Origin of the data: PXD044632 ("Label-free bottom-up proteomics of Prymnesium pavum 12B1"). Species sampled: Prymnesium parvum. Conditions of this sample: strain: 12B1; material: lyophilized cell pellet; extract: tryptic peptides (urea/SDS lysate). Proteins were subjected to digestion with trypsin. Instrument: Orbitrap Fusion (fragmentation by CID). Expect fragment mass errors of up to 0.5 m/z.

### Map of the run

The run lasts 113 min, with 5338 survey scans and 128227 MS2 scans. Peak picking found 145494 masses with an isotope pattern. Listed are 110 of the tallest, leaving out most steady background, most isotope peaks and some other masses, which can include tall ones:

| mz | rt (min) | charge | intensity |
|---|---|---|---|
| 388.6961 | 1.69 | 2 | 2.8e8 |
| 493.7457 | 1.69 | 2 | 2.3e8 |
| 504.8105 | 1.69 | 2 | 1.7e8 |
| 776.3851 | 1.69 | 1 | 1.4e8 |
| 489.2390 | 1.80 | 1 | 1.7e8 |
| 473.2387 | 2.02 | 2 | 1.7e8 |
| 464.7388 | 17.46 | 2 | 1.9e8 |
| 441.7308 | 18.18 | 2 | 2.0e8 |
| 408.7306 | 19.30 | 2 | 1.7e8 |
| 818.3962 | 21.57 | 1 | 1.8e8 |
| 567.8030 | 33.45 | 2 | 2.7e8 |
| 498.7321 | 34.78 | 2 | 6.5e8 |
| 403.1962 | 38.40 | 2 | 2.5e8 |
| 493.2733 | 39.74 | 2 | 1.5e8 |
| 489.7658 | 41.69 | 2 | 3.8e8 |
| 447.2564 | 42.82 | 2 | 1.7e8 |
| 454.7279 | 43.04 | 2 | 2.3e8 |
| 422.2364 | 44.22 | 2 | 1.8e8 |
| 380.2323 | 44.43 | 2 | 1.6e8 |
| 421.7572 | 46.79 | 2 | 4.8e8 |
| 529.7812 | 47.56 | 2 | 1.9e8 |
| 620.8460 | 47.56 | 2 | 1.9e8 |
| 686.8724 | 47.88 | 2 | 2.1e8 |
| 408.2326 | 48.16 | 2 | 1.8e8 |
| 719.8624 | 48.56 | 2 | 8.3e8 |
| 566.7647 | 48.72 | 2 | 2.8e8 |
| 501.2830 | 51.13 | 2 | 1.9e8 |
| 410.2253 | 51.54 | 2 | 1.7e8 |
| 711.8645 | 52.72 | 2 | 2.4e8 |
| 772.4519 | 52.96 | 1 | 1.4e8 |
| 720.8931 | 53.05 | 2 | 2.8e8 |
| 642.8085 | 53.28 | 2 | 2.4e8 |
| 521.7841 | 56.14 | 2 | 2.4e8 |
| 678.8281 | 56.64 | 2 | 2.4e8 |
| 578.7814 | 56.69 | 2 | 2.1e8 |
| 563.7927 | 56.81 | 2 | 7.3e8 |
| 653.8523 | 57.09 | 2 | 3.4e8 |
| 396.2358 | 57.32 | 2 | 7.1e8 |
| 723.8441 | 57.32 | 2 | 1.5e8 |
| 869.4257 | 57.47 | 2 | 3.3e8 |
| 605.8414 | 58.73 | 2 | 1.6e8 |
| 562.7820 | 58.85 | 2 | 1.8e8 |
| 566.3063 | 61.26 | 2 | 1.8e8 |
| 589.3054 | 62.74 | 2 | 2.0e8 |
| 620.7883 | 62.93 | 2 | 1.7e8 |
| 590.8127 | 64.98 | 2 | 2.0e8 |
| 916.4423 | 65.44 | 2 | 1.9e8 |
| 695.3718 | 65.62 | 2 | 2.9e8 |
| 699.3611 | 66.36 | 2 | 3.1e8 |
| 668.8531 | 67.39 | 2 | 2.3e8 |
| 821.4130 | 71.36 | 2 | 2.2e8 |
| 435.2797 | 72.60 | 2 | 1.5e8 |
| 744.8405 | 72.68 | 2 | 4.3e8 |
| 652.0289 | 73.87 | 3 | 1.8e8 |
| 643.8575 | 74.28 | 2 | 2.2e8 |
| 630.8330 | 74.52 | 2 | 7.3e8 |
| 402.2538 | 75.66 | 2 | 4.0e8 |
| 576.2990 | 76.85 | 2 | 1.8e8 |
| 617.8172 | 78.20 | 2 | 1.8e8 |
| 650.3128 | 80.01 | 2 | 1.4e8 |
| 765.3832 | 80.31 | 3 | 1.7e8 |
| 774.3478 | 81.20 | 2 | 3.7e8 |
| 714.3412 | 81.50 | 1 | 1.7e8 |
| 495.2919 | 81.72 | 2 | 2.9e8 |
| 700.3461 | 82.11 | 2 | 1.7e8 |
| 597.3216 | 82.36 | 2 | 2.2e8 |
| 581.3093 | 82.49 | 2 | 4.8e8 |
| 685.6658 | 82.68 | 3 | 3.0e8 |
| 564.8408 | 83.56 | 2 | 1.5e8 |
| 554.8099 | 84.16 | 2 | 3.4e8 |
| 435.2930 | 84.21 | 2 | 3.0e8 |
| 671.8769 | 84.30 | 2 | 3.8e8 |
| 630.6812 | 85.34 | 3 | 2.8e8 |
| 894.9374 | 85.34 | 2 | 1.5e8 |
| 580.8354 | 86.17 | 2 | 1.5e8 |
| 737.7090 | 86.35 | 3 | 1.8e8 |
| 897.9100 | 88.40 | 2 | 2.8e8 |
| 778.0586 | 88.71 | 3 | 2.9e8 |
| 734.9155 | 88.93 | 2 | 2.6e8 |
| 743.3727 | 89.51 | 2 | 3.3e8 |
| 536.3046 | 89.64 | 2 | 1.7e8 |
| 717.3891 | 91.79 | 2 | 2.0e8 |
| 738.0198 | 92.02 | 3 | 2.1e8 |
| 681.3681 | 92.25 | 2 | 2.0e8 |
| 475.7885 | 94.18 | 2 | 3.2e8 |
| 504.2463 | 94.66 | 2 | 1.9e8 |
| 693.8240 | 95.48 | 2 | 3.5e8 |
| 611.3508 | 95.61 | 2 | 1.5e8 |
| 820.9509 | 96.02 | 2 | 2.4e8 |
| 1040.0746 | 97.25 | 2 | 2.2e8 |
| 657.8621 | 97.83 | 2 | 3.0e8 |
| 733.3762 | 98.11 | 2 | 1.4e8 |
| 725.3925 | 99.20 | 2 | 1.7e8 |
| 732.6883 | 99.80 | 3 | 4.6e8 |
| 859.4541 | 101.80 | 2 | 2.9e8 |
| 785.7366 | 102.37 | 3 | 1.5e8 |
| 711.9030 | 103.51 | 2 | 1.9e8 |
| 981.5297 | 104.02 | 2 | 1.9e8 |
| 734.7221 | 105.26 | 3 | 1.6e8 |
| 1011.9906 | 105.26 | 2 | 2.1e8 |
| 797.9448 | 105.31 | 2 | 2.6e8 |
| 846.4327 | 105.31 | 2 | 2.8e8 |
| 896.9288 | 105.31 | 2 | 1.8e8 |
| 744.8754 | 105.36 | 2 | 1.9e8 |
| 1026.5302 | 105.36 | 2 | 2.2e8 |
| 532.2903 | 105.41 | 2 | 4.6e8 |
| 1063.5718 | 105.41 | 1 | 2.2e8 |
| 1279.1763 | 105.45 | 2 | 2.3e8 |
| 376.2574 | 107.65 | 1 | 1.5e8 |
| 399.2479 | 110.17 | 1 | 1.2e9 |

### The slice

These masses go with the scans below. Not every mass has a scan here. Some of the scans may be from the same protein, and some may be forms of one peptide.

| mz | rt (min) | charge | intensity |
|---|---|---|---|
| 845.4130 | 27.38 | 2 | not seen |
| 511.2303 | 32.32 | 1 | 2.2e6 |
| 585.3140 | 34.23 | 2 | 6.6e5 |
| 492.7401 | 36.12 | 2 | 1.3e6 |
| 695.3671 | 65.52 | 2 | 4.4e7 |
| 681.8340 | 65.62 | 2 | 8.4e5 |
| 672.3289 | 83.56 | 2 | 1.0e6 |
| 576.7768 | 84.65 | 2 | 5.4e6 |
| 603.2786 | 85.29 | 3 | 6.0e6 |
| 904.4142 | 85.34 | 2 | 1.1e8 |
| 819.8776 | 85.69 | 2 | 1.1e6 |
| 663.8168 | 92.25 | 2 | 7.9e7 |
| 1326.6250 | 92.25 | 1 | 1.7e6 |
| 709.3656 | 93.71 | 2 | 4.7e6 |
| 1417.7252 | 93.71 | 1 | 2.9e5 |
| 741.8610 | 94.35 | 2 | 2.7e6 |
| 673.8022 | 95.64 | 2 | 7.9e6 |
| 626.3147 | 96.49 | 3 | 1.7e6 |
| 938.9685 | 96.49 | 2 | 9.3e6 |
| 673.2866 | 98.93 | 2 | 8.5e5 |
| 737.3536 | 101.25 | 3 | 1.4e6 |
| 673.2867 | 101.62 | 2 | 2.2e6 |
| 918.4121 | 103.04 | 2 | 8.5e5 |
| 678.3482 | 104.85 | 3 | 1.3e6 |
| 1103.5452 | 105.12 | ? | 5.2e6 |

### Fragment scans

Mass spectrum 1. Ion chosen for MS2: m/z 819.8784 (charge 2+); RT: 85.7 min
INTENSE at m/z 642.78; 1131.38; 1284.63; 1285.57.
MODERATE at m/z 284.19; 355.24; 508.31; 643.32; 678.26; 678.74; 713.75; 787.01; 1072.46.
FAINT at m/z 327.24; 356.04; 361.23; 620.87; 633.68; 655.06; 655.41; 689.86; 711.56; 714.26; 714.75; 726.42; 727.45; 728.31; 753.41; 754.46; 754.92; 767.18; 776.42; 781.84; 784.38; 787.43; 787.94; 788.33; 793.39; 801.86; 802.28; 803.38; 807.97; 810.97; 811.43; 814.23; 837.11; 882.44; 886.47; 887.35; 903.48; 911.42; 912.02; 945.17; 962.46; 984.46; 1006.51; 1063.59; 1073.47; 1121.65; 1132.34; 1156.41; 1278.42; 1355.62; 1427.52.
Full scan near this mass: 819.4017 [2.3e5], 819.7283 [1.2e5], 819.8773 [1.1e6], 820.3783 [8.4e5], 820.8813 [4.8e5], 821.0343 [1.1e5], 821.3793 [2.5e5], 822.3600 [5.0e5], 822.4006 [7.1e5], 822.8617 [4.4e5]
Peak annotations:
361.23  y3 +EGR
508.31  y4 +F
655.41  y5 +F
726.42  y6 +A
886.47  y7 +C(+57.02)
1072.46  y9 +GE
1284.63  y11 +PD
642.78  y11²⁺
1355.62  y12 +A
678.74  y12²⁺
713.75  y13²⁺ +A
284.19  b3 +LVA
355.24  b4 +A
753.41  b8
984.46  b10 +C(+57.02)A
1131.38  b11 +F
754.46  y14-H2O²⁺
327.24  a4
810.97  parent-H2O²⁺
887.35  y7 isotope
1073.47  y9 isotope
1132.34  b11 isotope
1285.57  y11 isotope
Proposed peptides:
1. LVAAPDGEC(+57.02)AFFEGR, probability 99%

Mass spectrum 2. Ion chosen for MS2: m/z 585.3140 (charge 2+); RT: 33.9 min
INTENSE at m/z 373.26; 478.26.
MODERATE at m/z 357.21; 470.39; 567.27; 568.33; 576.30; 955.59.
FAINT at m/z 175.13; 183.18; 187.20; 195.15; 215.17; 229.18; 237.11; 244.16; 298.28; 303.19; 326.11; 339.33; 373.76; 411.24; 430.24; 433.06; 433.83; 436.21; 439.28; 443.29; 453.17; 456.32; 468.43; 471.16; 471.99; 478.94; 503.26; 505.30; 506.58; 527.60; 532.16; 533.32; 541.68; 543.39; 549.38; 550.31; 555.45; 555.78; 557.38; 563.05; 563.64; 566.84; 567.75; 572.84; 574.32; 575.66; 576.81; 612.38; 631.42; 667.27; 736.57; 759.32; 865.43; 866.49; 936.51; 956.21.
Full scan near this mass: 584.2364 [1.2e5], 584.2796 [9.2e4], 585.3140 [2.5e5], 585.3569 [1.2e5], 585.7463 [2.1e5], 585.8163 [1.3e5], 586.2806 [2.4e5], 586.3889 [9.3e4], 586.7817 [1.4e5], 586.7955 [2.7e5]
Peak annotations:
175.13  y1 +R
303.19  y2 +Q
503.26  y4 +AE
631.42  y5 +Q
759.32  y6 +Q
955.59  y8 +PV
478.26  y8²⁺
215.17  b2 +TL
411.24  b4 +PV
187.20  a2
576.30  parent-H2O²⁺
Proposed peptides:
1. TLPVQQAEQR, probability 99%

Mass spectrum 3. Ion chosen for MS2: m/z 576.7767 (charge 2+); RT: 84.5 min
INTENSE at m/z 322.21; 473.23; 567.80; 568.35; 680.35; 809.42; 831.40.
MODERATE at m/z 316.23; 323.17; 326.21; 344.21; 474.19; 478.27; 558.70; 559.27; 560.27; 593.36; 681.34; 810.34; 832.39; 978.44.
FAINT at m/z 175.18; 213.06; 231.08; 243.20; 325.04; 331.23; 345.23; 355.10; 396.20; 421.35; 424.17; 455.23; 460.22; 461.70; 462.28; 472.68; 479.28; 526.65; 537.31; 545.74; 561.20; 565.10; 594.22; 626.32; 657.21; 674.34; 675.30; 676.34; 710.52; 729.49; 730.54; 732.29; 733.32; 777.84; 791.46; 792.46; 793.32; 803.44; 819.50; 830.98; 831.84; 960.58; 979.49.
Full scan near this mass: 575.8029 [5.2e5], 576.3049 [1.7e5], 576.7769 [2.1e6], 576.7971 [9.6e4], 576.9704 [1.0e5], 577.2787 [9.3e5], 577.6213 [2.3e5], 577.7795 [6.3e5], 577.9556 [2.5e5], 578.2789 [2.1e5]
Peak annotations:
175.18  y1 +R
322.21  y2 +F
421.35  y3 +V
478.27  y4 +G
593.36  y5 +D
680.35  y6 +S
809.42  y7 +E
231.08  b2 +(+27.99)-TT
344.21  b3 +L
473.23  b4 +E
560.27  b5 +S
675.30  b6 +D
732.29  b7 +G
831.40  b8 +V
978.44  b9 +F
460.22  y4-H2O
791.46  y7-H2O
213.06  b2-H2O
326.21  b3-H2O
455.23  b4-H2O
657.21  b6-H2O
316.23  a3
803.44  a8
567.80  parent-H2O²⁺
474.19  b4 isotope
479.28  y4 isotope
561.20  b5 isotope
594.22  y5 isotope
676.34  b6 isotope
681.34  y6 isotope
733.32  b7 isotope
810.34  y7 isotope
979.49  b9 isotope
Proposed peptides:
1. (+27.99)-TTLESDGVFR, probability 90%

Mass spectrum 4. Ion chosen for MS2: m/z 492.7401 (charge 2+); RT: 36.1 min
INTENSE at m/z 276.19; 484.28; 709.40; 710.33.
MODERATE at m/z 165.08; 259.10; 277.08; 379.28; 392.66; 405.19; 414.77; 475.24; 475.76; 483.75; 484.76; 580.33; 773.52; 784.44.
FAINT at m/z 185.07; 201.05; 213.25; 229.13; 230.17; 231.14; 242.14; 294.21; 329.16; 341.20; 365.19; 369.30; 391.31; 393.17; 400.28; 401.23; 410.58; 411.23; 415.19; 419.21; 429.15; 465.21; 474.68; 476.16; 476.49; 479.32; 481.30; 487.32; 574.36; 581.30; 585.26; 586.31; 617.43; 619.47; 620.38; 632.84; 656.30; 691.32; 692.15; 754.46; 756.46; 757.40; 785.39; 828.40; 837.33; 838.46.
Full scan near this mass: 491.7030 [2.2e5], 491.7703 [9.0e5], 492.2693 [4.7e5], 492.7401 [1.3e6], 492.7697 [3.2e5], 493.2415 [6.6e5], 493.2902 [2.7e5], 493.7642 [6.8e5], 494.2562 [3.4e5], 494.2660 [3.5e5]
Peak annotations:
294.21  y2 +FK
479.32  y4 +GQ
580.33  y5 +T
709.40  y6 +E
419.21  y7²⁺ +Q
276.19  b2 +FQ
405.19  b3 +E
691.32  b6 +TGQ
838.46  b7 +F
259.10  b2-NH3
483.75  parent-H2O²⁺
581.30  y5 isotope
692.15  b6 isotope
710.33  y6 isotope
Proposed peptides:
1. FQETGQFK, probability 99%

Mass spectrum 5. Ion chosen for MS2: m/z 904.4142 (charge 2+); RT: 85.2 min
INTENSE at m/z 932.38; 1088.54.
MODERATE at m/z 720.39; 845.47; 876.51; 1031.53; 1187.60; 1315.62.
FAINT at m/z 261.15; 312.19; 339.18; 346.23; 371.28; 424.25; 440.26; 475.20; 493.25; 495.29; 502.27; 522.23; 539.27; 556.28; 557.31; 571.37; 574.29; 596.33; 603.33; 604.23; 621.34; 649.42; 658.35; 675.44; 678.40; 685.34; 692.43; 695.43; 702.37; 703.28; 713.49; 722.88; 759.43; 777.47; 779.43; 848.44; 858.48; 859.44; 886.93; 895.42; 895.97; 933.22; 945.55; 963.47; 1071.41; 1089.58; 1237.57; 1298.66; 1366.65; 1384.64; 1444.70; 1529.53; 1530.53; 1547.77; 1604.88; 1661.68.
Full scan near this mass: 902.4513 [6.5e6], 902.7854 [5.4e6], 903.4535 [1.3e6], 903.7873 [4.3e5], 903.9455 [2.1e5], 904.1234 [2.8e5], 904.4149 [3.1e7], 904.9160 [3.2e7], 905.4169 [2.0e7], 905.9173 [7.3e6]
Peak annotations:
261.15  y3 +GGK
424.25  y4 +Y
571.37  y5 +F
685.34  y6 +N
845.47  y7 +C(+57.02)
932.38  y8 +S
1031.53  y9 +V
1088.54  y10 +G
1187.60  y11 +V
1315.62  y12 +Q
1444.70  y13 +E
722.88  y13²⁺
779.43  y14²⁺ +I
493.25  b4
621.34  b5 +Q
720.39  b6 +V
777.47  b7 +G
876.51  b8 +V
963.47  b9 +S
1237.57  b11 +C(+57.02)N
1384.64  b12 +F
1547.77  b13 +Y
1298.66  y12-NH3
346.23  b3-H2O
603.33  b5-H2O
702.37  b6-H2O
759.43  b7-H2O
858.48  b8-H2O
945.55  b9-H2O
1366.65  b12-H2O
692.43  a6
848.44  a8
895.42  parent-H2O²⁺
933.22  y8 isotope
1089.58  y10 isotope
Proposed peptides:
1. YSIEQVGVSC(+57.02)NFYGGK, probability 99%

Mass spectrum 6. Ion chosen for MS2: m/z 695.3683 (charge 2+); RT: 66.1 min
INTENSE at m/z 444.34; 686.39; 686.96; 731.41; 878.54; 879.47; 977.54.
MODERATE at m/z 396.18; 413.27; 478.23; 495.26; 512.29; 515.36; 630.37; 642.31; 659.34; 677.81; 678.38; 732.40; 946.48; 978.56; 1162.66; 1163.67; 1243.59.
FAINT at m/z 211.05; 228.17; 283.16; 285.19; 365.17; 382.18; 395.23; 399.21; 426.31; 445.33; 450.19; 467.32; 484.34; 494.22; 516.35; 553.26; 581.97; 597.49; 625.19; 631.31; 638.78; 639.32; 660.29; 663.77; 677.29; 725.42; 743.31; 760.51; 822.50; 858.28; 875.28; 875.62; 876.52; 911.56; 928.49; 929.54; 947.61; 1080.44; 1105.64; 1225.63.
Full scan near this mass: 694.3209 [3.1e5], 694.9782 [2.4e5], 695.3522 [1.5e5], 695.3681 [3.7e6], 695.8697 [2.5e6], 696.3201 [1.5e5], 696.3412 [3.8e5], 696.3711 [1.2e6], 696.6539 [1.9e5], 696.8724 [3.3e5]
Peak annotations:
444.34  y4
515.36  y5 +A
630.37  y6 +D
731.41  y7 +T
878.54  y8 +F
977.54  y9 +V
1105.64  y10 +Q
553.26  y10²⁺
1162.66  y11 +G
581.97  y11²⁺
638.78  y12²⁺ +N
285.19  b3 +LNG
413.27  b4 +Q
512.29  b5 +V
659.34  b6 +F
760.51  b7 +T
946.48  b9 +DA
1243.59  b12 +PTV
426.31  y4-H2O
211.05  b2-NH3
395.23  b4-H2O
396.18  b4-NH3
494.22  b5-H2O
495.26  b5-NH3
642.31  b6-NH3
743.31  b7-NH3
928.49  b9-H2O
929.54  b9-NH3
1225.63  b12-H2O
484.34  a5
686.39  parent-H2O²⁺
445.33  y4 isotope
516.35  y5 isotope
631.31  y6 isotope
660.29  b6 isotope
732.40  y7 isotope
879.47  y8 isotope
947.61  b9 isotope
978.56  y9 isotope
1163.67  y11 isotope
Proposed peptides:
1. LNGQVFTDAPTVK, probability 99%

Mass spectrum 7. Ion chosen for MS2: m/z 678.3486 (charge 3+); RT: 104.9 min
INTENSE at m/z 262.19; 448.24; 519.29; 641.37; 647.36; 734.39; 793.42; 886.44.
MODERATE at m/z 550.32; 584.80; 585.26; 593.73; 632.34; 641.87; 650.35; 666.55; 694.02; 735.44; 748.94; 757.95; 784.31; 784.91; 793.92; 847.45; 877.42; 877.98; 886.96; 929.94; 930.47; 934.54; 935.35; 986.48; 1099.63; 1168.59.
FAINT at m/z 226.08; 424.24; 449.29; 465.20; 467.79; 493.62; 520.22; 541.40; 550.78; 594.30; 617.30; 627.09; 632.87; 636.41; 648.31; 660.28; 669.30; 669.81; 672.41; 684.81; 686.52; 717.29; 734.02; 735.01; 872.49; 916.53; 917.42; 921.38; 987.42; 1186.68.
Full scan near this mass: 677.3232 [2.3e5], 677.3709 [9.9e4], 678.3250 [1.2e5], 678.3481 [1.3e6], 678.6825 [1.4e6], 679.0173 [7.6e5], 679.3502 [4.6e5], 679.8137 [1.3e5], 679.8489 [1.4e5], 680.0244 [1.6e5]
Peak annotations:
262.19  y2 +SR
448.24  y3 +W
519.29  y4 +A
647.36  y5 +Q
734.39  y6 +S
847.45  y7 +L
424.24  y7²⁺
934.54  y8 +S
467.79  y8²⁺
617.30  y11²⁺ +EGL
686.52  b6
465.20  b8²⁺ +NE
986.48  b9 +G
1099.63  b10 +L
550.32  b10²⁺
1186.68  b11 +S
593.73  b11²⁺
650.35  b12²⁺ +L
694.02  b13²⁺ +S
757.95  b14²⁺ +Q
793.42  b15²⁺ +A
886.44  b16²⁺ +W
717.29  y6-NH3
916.53  y8-H2O
669.30  b6-NH3
541.40  b10-H2O²⁺
1168.59  b11-H2O
584.80  b11-H2O²⁺
641.37  b12-H2O²⁺
748.94  b14-H2O²⁺
929.94  b17²⁺ or y17-H2O²⁺
672.41  parent-H2O³⁺
449.29  y3 isotope
520.22  y4 isotope
648.31  y5 isotope
935.35  y8 isotope
987.42  b9 isotope
Proposed peptides:
1. RVETSLNEGLSLSQAWSR, probability 99%

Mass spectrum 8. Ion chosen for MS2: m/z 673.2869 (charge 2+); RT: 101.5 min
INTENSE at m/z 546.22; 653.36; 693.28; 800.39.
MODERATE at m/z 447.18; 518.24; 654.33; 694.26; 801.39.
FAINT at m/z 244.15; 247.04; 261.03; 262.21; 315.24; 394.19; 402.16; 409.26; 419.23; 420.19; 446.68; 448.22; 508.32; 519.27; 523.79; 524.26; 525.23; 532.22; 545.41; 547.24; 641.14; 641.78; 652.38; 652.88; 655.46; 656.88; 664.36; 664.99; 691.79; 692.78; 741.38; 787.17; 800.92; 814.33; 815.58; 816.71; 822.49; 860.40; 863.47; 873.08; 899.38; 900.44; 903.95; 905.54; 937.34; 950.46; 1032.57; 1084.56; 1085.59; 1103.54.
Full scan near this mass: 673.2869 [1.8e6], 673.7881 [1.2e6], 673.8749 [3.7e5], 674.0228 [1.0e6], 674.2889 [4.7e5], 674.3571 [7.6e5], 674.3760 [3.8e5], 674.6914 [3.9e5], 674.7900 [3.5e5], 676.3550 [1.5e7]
Peak annotations:
262.21  y2 +SR
409.26  y3 +M(+15.99)
653.36  y5 +PF
800.39  y6 +M(+15.99)
899.38  y7 +V
523.79  y8²⁺ +F
447.18  b4
546.22  b5 +V
693.28  b6 +M(+15.99)
937.34  b8 +PF
1084.56  b9 +M(+15.99)
419.23  a4
518.24  a5
664.36  parent-H2O²⁺
448.22  b4 isotope
547.24  b5 isotope
654.33  y5 isotope
694.26  b6 isotope
900.44  y7 isotope
1085.59  b9 isotope
Proposed peptides:
1. (-17.03)-QGMFVM(+15.99)PFM(+15.99)SR, probability 99%

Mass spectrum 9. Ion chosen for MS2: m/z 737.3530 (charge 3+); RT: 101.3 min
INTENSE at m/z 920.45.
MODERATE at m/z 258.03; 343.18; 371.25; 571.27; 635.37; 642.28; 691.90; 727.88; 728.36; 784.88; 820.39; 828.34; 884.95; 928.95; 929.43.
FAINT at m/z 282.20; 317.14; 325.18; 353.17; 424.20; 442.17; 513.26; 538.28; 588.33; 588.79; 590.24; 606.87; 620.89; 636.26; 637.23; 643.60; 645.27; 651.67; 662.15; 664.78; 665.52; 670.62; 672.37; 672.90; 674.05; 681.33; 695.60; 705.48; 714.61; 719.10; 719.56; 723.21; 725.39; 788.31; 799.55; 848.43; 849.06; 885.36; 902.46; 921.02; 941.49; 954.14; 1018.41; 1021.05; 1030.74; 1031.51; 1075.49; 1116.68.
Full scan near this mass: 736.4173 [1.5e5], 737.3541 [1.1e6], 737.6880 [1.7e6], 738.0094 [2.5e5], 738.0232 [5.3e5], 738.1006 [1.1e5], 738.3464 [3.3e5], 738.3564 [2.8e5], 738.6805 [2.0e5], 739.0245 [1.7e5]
Peak annotations:
1075.49  y9
538.28  y9²⁺
606.87  y10²⁺ +H
635.37  y11²⁺ +G
691.90  y12²⁺ +L
784.88  y13²⁺ +W
820.39  y14²⁺ +A
884.95  y15²⁺ +E
920.45  y16²⁺ +A
258.03  b3 +(+27.99)-GDG
371.25  b4 +I
442.17  b5 +A
571.27  b6 +E
642.28  b7 +A
828.34  b8 +W
941.49  b9 +L
353.17  b4-H2O
343.18  y3-H2O or a4
Proposed peptides:
1. (+27.99)-GDGIAEAWLGHPVFQDKEGR, probability 90%

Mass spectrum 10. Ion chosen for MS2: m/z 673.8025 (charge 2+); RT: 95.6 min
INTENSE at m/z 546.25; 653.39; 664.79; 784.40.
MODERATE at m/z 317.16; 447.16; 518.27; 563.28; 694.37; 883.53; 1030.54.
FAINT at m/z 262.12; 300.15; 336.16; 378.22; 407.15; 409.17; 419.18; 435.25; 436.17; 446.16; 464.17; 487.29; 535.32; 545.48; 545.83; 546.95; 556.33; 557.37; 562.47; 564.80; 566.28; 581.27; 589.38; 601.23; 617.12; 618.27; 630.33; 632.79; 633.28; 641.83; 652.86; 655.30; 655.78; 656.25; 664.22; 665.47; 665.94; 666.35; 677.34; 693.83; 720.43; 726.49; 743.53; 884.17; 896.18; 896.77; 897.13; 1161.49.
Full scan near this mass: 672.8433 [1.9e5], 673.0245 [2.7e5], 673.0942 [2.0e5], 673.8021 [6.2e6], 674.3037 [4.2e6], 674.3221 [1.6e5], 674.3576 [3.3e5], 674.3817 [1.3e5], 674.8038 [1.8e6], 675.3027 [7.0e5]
Peak annotations:
653.39  y5
784.40  y6 +M
883.53  y7 +V
1030.54  y8 +F
1161.49  y9 +M
317.16  b3 +QGM
464.17  b4 +F
563.28  b5 +V
694.37  b6 +M
300.15  b3-NH3
446.16  b4-H2O
447.16  b4-NH3
546.25  b5-NH3
535.32  a5
664.79  parent-H2O²⁺
Proposed peptides:
1. QGMFVMPFM(+15.99)SR, probability 99%

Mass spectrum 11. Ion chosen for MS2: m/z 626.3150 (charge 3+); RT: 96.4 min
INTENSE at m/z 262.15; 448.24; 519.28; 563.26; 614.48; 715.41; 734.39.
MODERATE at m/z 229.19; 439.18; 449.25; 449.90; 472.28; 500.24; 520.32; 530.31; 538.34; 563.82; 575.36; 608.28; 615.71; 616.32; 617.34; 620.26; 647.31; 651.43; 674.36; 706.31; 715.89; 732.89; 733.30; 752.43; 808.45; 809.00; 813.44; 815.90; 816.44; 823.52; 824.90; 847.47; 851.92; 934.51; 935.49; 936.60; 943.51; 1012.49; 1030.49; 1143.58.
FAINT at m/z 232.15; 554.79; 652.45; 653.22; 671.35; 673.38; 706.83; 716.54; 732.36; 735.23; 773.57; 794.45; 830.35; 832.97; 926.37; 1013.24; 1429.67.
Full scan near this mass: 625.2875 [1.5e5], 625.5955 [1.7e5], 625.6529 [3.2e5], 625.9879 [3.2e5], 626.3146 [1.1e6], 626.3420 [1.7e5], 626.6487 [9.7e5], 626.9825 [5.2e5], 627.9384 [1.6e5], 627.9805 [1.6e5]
Relative to scan 7, the neutral mass is about 156.10 Da lighter. The peaks in common include that scan's y2, y3, y4, y5, y6, y7, y8 and y11²⁺. Moved by the same mass, divided by the ion's charge: scan 7's b6 to 530.31 (b5 here), b9 to 830.35 (b8 here), b10 to 943.51 (b9 here), b10²⁺ to 472.28 (b9²⁺ here), b11 to 1030.49 (b10 here).
Peak annotations:
262.15  y2 +SR
448.24  y3 +W
519.28  y4 +A
647.31  y5 +Q
734.39  y6 +S
847.47  y7 +L
934.51  y8 +S
617.34  y11²⁺ +EGL
674.36  y12²⁺ +N
824.90  y15²⁺ +TSL
229.19  b2 +VE
530.31  b5 +TSL
830.35  b8 +NEG
943.51  b9 +L
472.28  b9²⁺
1030.49  b10 +S
1143.58  b11 +L
1429.67  b14 +SQA
715.41  b14²⁺
808.45  b15²⁺ +W
851.92  b16²⁺ +S
815.90  y15-H2O²⁺
1012.49  b10-H2O
563.26  b11-H2O²⁺
449.25  y3 isotope
520.32  y4 isotope
735.23  y6 isotope
935.49  y8 isotope
Proposed peptides:
1. VETSLNEGLSLSQAWSR, probability 99%

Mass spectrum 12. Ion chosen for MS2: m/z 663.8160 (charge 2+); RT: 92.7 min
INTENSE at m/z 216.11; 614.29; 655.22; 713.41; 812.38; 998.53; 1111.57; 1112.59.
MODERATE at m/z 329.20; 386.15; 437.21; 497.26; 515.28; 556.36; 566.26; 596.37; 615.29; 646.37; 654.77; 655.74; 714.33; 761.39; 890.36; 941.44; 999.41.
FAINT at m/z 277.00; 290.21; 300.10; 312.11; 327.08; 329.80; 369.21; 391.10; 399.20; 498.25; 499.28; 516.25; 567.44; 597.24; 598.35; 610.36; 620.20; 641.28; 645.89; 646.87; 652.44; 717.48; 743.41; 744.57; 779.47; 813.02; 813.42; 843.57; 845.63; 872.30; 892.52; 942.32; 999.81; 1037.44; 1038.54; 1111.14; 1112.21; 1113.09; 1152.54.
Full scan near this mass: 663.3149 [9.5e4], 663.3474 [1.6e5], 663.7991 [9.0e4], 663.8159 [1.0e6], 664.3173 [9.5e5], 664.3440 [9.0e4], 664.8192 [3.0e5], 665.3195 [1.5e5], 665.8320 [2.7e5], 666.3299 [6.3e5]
Peak annotations:
290.21  y2 +DR
437.21  y3 +F
566.26  y4 +E
713.41  y5 +F
812.38  y6 +V
941.44  y7 +E
998.53  y8 +G
1111.57  y9 +L
556.36  y9²⁺
216.11  b2 +SQ
329.20  b3 +L
386.15  b4 +G
515.28  b5 +E
614.29  b6 +V
761.39  b7 +F
890.36  b8 +E
1037.44  b9 +F
1152.54  b10 +D
312.11  b3-NH3
369.21  b4-NH3
497.26  b5-H2O
596.37  b6-H2O
743.41  b7-H2O
655.22  parent-H2O²⁺
516.25  b5 isotope
567.44  y4 isotope
615.29  b6 isotope
714.33  y5 isotope
942.32  y7 isotope
999.41  y8 isotope
Proposed peptides:
1. SQLGEVFEFDR, probability 99%

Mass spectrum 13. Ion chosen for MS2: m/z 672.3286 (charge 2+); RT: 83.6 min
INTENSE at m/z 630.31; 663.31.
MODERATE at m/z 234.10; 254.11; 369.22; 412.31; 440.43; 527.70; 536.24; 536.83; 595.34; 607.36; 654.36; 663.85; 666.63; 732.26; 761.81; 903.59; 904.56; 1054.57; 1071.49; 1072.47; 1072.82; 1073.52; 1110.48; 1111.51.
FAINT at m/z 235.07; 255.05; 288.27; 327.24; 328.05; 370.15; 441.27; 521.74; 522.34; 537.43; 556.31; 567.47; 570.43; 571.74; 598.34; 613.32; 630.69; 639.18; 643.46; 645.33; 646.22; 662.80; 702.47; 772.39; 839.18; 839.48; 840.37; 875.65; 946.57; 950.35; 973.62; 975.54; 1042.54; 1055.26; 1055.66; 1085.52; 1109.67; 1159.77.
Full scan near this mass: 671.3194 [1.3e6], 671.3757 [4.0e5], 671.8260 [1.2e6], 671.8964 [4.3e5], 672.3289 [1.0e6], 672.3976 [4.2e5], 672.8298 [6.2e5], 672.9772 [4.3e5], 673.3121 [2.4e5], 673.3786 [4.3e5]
Peak annotations: -
Proposed peptides: not identified

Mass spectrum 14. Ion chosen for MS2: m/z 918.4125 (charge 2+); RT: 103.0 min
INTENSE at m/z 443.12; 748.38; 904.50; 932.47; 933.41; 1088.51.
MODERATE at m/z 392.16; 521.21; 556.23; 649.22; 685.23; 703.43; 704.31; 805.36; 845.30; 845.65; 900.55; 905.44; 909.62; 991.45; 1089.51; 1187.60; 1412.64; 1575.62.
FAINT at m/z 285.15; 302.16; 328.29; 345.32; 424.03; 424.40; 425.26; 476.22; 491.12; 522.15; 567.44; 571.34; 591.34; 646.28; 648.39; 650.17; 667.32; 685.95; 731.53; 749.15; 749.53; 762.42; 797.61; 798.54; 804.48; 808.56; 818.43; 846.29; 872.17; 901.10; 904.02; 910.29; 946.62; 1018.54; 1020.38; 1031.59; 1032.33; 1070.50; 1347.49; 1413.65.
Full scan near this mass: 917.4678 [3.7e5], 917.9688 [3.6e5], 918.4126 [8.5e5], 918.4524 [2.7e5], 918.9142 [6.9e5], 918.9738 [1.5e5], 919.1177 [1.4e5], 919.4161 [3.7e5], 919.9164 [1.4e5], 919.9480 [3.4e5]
Compared with scan 5, this peptide measures about 28.00 Da heavier. The peaks in common include that scan's y4, y5, y6, y7, y8, y9, y10 and y11. Shifted by that mass: that scan's b4 to 521.21, b5 to 649.22, b6 to 748.38, b7 to 805.36, b8 to 904.50.
Peak annotations:
424.40  y4
571.34  y5 +F
685.23  y6 +N
845.30  y7 +C(+57.02)
932.47  y8 +S
1031.59  y9 +V
1088.51  y10 +G
1187.60  y11 +V
392.16  b3 +(+27.99)-YSI
521.21  b4 +E
649.22  b5 +Q
748.38  b6 +V
805.36  b7 +G
904.50  b8 +V
991.45  b9 +S
1412.64  b12 +C(+57.02)NF
1575.62  b13 +Y
667.32  y6-H2O
1070.50  y10-H2O
909.62  parent-H2O²⁺
522.15  b4 isotope
650.17  b5 isotope
905.44  b8 isotope
933.41  y8 isotope
1089.51  y10 isotope
1413.65  b12 isotope
Proposed peptides:
1. (+27.99)-YSIEQVGVSC(+57.02)NFYGGK, probability 90%

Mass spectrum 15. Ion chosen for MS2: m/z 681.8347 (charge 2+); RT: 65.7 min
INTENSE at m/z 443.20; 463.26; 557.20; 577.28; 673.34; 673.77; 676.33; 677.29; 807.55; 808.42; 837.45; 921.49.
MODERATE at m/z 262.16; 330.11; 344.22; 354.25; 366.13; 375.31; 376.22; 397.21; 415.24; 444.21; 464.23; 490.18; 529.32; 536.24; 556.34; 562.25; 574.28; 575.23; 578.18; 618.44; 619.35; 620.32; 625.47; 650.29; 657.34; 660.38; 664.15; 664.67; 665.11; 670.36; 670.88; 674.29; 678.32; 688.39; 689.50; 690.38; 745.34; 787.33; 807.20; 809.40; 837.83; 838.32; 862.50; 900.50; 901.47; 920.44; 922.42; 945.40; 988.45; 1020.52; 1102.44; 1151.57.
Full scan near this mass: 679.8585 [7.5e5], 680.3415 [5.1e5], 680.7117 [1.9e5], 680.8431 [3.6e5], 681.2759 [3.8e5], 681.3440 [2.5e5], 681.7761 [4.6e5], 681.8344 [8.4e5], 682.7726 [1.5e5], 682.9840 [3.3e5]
Peak annotations:
262.16  y2 +SR
376.22  y3 +N
463.26  y4 +S
562.25  y5 +V
619.35  y6 +G
676.33  y7 +G
807.55  y8 +M
920.44  y9 +I
625.47  y12²⁺ +DDV
344.22  b3 +IDD
443.20  b4 +V
556.34  b5 +I
900.50  b9
415.24  a4
464.23  y4 isotope
Proposed peptides:
1. IDDVIMGGVSNSR, probability 99%

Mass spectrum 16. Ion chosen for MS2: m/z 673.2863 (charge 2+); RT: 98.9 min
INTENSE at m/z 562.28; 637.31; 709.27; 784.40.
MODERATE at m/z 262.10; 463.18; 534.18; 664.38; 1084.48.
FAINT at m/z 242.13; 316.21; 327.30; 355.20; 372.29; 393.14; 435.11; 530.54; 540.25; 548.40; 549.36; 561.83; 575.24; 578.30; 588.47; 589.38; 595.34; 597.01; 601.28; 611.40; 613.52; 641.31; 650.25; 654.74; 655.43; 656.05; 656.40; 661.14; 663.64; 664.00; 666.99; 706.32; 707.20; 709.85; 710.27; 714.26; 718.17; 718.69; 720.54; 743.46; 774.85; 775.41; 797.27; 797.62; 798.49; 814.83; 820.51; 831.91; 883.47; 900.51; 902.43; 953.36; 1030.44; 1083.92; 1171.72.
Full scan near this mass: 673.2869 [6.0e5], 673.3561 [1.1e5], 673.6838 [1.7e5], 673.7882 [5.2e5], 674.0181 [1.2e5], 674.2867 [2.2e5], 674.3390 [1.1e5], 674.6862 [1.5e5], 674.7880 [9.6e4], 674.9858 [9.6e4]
Against scan 10, the neutral mass is about 1.03 Da lighter. Recurring here: that scan's y6, y7 and y8.
Peak annotations:
262.10  y2 +SR
393.14  y3 +M
540.25  y4 +F
637.31  y5 +P
784.40  y6 +M(+15.99)
883.47  y7 +V
1030.44  y8 +F
316.21  b3 +(-17.03)-QGM(+15.99)
463.18  b4 +F
562.28  b5 +V
709.27  b6 +M(+15.99)
953.36  b8 +PF
1084.48  b9 +M
435.11  a4
534.18  a5
664.38  parent-H2O²⁺
Proposed peptides:
1. (-17.03)-QGM(+15.99)FVM(+15.99)PFMSR, probability 99%

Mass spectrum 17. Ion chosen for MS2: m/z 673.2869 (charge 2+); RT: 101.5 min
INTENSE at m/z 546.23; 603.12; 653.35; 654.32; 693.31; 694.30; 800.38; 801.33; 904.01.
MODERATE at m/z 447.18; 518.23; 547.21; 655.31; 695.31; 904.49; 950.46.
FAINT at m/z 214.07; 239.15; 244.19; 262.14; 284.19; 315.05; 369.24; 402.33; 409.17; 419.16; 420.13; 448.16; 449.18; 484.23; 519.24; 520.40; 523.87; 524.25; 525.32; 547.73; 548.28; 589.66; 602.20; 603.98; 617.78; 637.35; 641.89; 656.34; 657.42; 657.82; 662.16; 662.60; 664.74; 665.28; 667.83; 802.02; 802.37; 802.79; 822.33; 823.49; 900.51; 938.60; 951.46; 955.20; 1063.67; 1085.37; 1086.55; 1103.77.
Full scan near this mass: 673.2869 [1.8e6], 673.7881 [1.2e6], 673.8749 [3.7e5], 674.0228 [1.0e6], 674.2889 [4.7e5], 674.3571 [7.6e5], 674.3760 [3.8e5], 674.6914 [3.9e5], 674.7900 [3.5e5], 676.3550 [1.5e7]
The same precursor as scan 8 and at about the same time. The peaks in common include that scan's b4, b5, b6, y2, y3, y5, y6 and y8²⁺.
Peak annotations:
262.14  y2 +SR
409.17  y3 +M(+15.99)
653.35  y5 +PF
800.38  y6 +M(+15.99)
523.87  y8²⁺ +FV
617.78  y10²⁺ +GM
447.18  b4
546.23  b5 +V
693.31  b6 +M(+15.99)
244.19  y2-H2O
419.16  a4
518.23  a5
448.16  b4 isotope
Proposed peptides:
1. (-17.03)-QGMFVM(+15.99)PFM(+15.99)SR, probability 99%

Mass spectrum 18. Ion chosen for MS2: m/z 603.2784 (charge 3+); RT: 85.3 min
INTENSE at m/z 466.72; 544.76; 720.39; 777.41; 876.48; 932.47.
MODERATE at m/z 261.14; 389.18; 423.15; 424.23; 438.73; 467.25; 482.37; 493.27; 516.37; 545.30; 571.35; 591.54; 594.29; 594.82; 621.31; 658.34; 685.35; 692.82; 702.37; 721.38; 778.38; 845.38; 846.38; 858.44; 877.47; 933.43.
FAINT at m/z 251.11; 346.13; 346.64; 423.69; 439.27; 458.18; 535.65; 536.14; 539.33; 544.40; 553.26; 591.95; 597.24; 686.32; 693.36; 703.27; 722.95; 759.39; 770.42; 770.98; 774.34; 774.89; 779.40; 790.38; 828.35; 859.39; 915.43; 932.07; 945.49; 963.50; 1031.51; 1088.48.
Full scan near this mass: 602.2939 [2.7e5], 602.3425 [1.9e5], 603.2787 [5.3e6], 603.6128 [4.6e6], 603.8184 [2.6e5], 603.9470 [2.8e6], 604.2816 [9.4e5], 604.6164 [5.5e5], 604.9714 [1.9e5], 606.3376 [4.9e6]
The same neutral mass as scan 5, at another charge and at about the same time. Shared peaks include scan 5's y4, y5, y6, y7, y8, y9, y10 and y13²⁺.
Peak annotations:
261.14  y3 +GGK
424.23  y4 +Y
571.35  y5 +F
685.35  y6 +N
845.38  y7 +C(+57.02)
423.15  y7²⁺
932.47  y8 +S
466.72  y8²⁺
1031.51  y9 +V
516.37  y9²⁺
1088.48  y10 +G
544.76  y10²⁺
594.29  y11²⁺ +V
658.34  y12²⁺ +Q
722.95  y13²⁺ +E
251.11  b2 +YS
493.27  b4 +IE
621.31  b5 +Q
720.39  b6 +V
777.41  b7 +G
389.18  b7²⁺
876.48  b8 +V
438.73  b8²⁺
963.50  b9 +S
482.37  b9²⁺
692.82  b12²⁺ +C(+57.02)NF
774.34  b13²⁺ +Y
828.35  y7-NH3
915.43  y8-NH3
770.42  y14-H2O²⁺
346.13  b3-H2O
702.37  b6-H2O
759.39  b7-H2O
858.44  b8-H2O
945.49  b9-H2O
686.32  y6 isotope
721.38  b6 isotope
778.38  b7 isotope
846.38  y7 isotope
859.39  b8-H2O isotope
877.47  b8 isotope
933.43  y8 isotope
Proposed peptides:
1. YSIEQVGVSC(+57.02)NFYGGK, probability 99%

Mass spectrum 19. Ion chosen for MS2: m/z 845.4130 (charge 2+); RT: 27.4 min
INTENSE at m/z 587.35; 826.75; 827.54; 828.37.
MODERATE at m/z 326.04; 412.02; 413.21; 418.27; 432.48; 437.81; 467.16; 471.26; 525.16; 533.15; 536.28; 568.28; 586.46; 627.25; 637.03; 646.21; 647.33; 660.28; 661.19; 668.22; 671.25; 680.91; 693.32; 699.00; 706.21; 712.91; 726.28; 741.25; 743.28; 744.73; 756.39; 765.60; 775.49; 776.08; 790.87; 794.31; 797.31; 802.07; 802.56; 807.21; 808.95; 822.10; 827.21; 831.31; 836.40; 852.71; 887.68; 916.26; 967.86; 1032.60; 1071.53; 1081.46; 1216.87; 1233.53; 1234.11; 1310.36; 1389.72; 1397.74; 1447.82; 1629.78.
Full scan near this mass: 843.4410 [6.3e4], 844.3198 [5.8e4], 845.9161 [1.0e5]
Peak annotations:
802.56  y8
1032.60  y10 +ET
1233.53  y12 +SN
1447.82  y14 +TI
1389.72  b13
326.04  b3-H2O
836.40  parent-H2O²⁺
Proposed peptides:
1. LETISNETGDSNKPGK, probability 90%

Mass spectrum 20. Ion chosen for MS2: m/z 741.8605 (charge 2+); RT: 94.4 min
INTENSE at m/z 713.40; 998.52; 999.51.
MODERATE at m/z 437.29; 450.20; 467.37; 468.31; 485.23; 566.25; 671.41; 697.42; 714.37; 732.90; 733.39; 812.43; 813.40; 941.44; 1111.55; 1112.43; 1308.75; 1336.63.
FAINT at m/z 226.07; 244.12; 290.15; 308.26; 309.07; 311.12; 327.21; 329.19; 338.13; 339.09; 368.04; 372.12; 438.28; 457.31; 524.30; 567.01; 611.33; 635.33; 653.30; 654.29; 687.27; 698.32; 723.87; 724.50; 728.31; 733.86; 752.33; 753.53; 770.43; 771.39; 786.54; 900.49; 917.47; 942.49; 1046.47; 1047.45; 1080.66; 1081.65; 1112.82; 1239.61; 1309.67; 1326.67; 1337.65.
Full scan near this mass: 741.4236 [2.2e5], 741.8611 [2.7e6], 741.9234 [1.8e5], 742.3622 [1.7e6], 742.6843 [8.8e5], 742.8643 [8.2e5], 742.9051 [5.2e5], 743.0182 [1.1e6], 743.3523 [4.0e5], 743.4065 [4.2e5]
Relative to scan 12, this peptide measures about 156.09 Da heavier. Shared peaks include that scan's y2, y3, y4, y5, y6, y7, y8 and y9. Shifted by that mass: scan 12's b2 to 372.12 (b3 here), b3 to 485.23 (b4 here), b5 to 671.41 (b6 here), b6 to 770.43 (b7 here), b7 to 917.47 (b8 here).
Peak annotations:
290.15  y2 +DR
437.29  y3 +F
566.25  y4 +E
713.40  y5 +F
812.43  y6 +V
941.44  y7 +E
998.52  y8 +G
1111.55  y9 +L
1239.61  y10 +Q
1326.67  y11 +S
244.12  b2 +(+27.99)-KS
372.12  b3 +Q
485.23  b4 +L
671.41  b6 +GE
770.43  b7 +V
917.47  b8 +F
1046.47  b9 +E
226.07  b2-H2O
467.37  b4-H2O
524.30  b5-H2O
653.30  b6-H2O
752.33  b7-H2O
900.49  b8-NH3
457.31  a4
1308.75  b11 or y11-H2O
732.90  parent-H2O²⁺
438.28  y3 isotope
714.37  y5 isotope
771.39  b7 isotope
813.40  y6 isotope
942.49  y7 isotope
999.51  y8 isotope
1112.43  y9 isotope
Proposed peptides:
1. (+27.99)-KSQLGEVFEFDR, probability 85%

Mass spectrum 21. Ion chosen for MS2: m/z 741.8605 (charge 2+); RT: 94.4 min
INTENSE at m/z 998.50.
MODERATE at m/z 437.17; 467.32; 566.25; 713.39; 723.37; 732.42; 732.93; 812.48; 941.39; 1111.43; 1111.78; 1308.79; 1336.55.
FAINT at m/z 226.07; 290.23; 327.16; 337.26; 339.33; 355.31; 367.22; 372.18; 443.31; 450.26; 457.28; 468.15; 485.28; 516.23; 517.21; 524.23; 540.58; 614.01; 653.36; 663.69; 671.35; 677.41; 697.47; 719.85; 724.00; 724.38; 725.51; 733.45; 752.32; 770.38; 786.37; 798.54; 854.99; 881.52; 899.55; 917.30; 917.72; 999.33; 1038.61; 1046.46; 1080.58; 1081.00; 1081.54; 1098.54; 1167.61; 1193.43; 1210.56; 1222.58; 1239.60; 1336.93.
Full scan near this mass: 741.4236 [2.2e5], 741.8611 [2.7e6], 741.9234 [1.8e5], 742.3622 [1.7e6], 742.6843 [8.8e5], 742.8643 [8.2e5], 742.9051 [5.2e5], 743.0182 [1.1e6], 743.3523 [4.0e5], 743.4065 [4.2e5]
The same precursor as scan 20 and at about the same time. Shared peaks include that scan's y3, y4, y5, y6, y7, y8, y9 and y10.
Peak annotations:
290.23  y2 +DR
437.17  y3 +F
566.25  y4 +E
713.39  y5 +F
812.48  y6 +V
941.39  y7 +E
998.50  y8 +G
1111.43  y9 +L
1239.60  y10 +Q
372.18  b3 +(+27.99)-KSQ
485.28  b4 +L
671.35  b6 +GE
770.38  b7 +V
1046.46  b9 +FE
1308.79  b11 +FD
1222.58  y10-NH3
226.07  b2-H2O
355.31  b3-NH3
467.32  b4-H2O
524.23  b5-H2O
653.36  b6-H2O
752.32  b7-H2O
899.55  b8-H2O
457.28  a4
732.93  parent-H2O²⁺
999.33  y8 isotope
Proposed peptides:
1. (+27.99)-KSQLGEVFEFDR, probability 85%

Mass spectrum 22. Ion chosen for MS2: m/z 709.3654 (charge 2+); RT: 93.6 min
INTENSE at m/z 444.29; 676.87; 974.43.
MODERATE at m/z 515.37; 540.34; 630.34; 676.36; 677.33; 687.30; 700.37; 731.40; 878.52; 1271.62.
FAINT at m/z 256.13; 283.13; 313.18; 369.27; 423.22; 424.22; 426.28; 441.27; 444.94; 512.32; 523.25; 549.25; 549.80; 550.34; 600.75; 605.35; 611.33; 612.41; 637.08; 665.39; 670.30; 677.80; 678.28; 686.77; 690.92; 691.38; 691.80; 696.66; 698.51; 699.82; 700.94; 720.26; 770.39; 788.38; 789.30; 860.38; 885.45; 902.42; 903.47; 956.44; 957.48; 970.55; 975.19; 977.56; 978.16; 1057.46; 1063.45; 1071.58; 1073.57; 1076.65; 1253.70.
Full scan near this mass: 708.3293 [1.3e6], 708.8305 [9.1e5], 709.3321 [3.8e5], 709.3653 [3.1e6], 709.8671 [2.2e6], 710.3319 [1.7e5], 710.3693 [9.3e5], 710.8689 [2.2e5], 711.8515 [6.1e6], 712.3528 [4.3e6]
Against scan 6, this peptide measures about 27.99 Da heavier. The peaks in common include that scan's y4, y5, y6, y7, y8 and y9. Shifted by that mass: scan 6's b3 to 313.18, b4 to 441.27, b5 to 540.34, b6 to 687.30, b7 to 788.38.
Peak annotations:
444.29  y4
515.37  y5 +A
630.34  y6 +D
731.40  y7 +T
878.52  y8 +F
977.56  y9 +V
313.18  b3 +(+27.99)-LNG
441.27  b4 +Q
540.34  b5 +V
687.30  b6 +F
788.38  b7 +T
903.47  b8 +D
974.43  b9 +A
1271.62  b12 +PTV
426.28  y4-H2O
423.22  b4-H2O
523.25  b5-NH3
670.30  b6-NH3
885.45  b8-H2O
957.48  b9-NH3
1253.70  b12-H2O
700.37  parent-H2O²⁺
789.30  b7 isotope
Proposed peptides:
1. (+27.99)-LNGQVFTDAPTVK, probability 90%

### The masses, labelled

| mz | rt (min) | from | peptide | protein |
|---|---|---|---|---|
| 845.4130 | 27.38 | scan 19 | LETISNETGDSNKPGK | t-SNARE coiled-coil homology domain-containing protein (A0AB34J6P4) |
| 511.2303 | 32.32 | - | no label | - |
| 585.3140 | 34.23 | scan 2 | TLPVQQAEQR | t-SNARE coiled-coil homology domain-containing protein (A0AB34J6P4) |
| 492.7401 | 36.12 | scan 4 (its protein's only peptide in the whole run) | FQETGQFK | PX domain-containing protein (A0AB34ISB5) (rests on one peptide) |
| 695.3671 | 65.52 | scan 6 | LNGQVFTDAPTVK | psbB |
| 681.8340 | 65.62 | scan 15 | IDDVIMGGVSNSR | NADH:ubiquinone oxidoreductase intermediate-associated protein 30 domain-containing protein (A0AB34JPF3) |
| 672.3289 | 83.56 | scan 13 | no label | - |
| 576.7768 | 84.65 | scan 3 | (+27.99)-TTLESDGVFR | psbB |
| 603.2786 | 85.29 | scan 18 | YSIEQVGVSC(+57.02)NFYGGK | psbB |
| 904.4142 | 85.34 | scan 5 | YSIEQVGVSC(+57.02)NFYGGK | psbB |
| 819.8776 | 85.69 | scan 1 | LVAAPDGEC(+57.02)AFFEGR | NADH:ubiquinone oxidoreductase intermediate-associated protein 30 domain-containing protein (A0AB34JPF3) |
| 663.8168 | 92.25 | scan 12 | SQLGEVFEFDR | psbB |
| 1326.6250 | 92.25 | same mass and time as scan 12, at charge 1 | SQLGEVFEFDR | psbB |
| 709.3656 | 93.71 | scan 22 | (+27.99)-LNGQVFTDAPTVK | psbB |
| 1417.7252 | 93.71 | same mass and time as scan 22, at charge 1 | (+27.99)-LNGQVFTDAPTVK | psbB |
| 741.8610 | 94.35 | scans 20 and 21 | (+27.99)-KSQLGEVFEFDR | psbB |
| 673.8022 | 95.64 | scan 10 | QGMFVMPFM(+15.99)SR | psbB |
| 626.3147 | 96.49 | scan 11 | VETSLNEGLSLSQAWSR | psbB |
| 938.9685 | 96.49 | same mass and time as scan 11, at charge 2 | VETSLNEGLSLSQAWSR | psbB |
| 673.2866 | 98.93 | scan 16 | (-17.03)-QGM(+15.99)FVM(+15.99)PFMSR | psbB |
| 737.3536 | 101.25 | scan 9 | (+27.99)-GDGIAEAWLGHPVFQDKEGR | psbB |
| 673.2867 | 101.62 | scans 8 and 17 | (-17.03)-QGMFVM(+15.99)PFM(+15.99)SR | psbB |
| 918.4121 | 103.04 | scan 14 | (+27.99)-YSIEQVGVSC(+57.02)NFYGGK | psbB |
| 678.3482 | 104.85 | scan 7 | RVETSLNEGLSLSQAWSR | psbB |
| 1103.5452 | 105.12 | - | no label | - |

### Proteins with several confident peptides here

- Scans 1 and 15: 2 peptides of NADH:ubiquinone oxidoreductase intermediate-associated protein 30 domain-containing protein (AB1Y20_017533, A0AB34JPF3). These scans cover residues 87-114 of its 387 residues.
- Scans 2 and 19: 2 peptides of t-SNARE coiled-coil homology domain-containing protein (AB1Y20_005592, A0AB34J6P4). These scans cover residues 8-23 and 103-112 of its 276 residues.
- Scans 3, 5, 6, 7, 8, 9, 10, 11, 12, 14, 16, 17, 18, 20, 21 and 22: 9 peptides of Photosystem II CP47 reaction center protein (psbB, Q2WEE6). These scans cover residues 36-46, 265-282, 311-330, 368-396 and 401-422 of its 453 residues.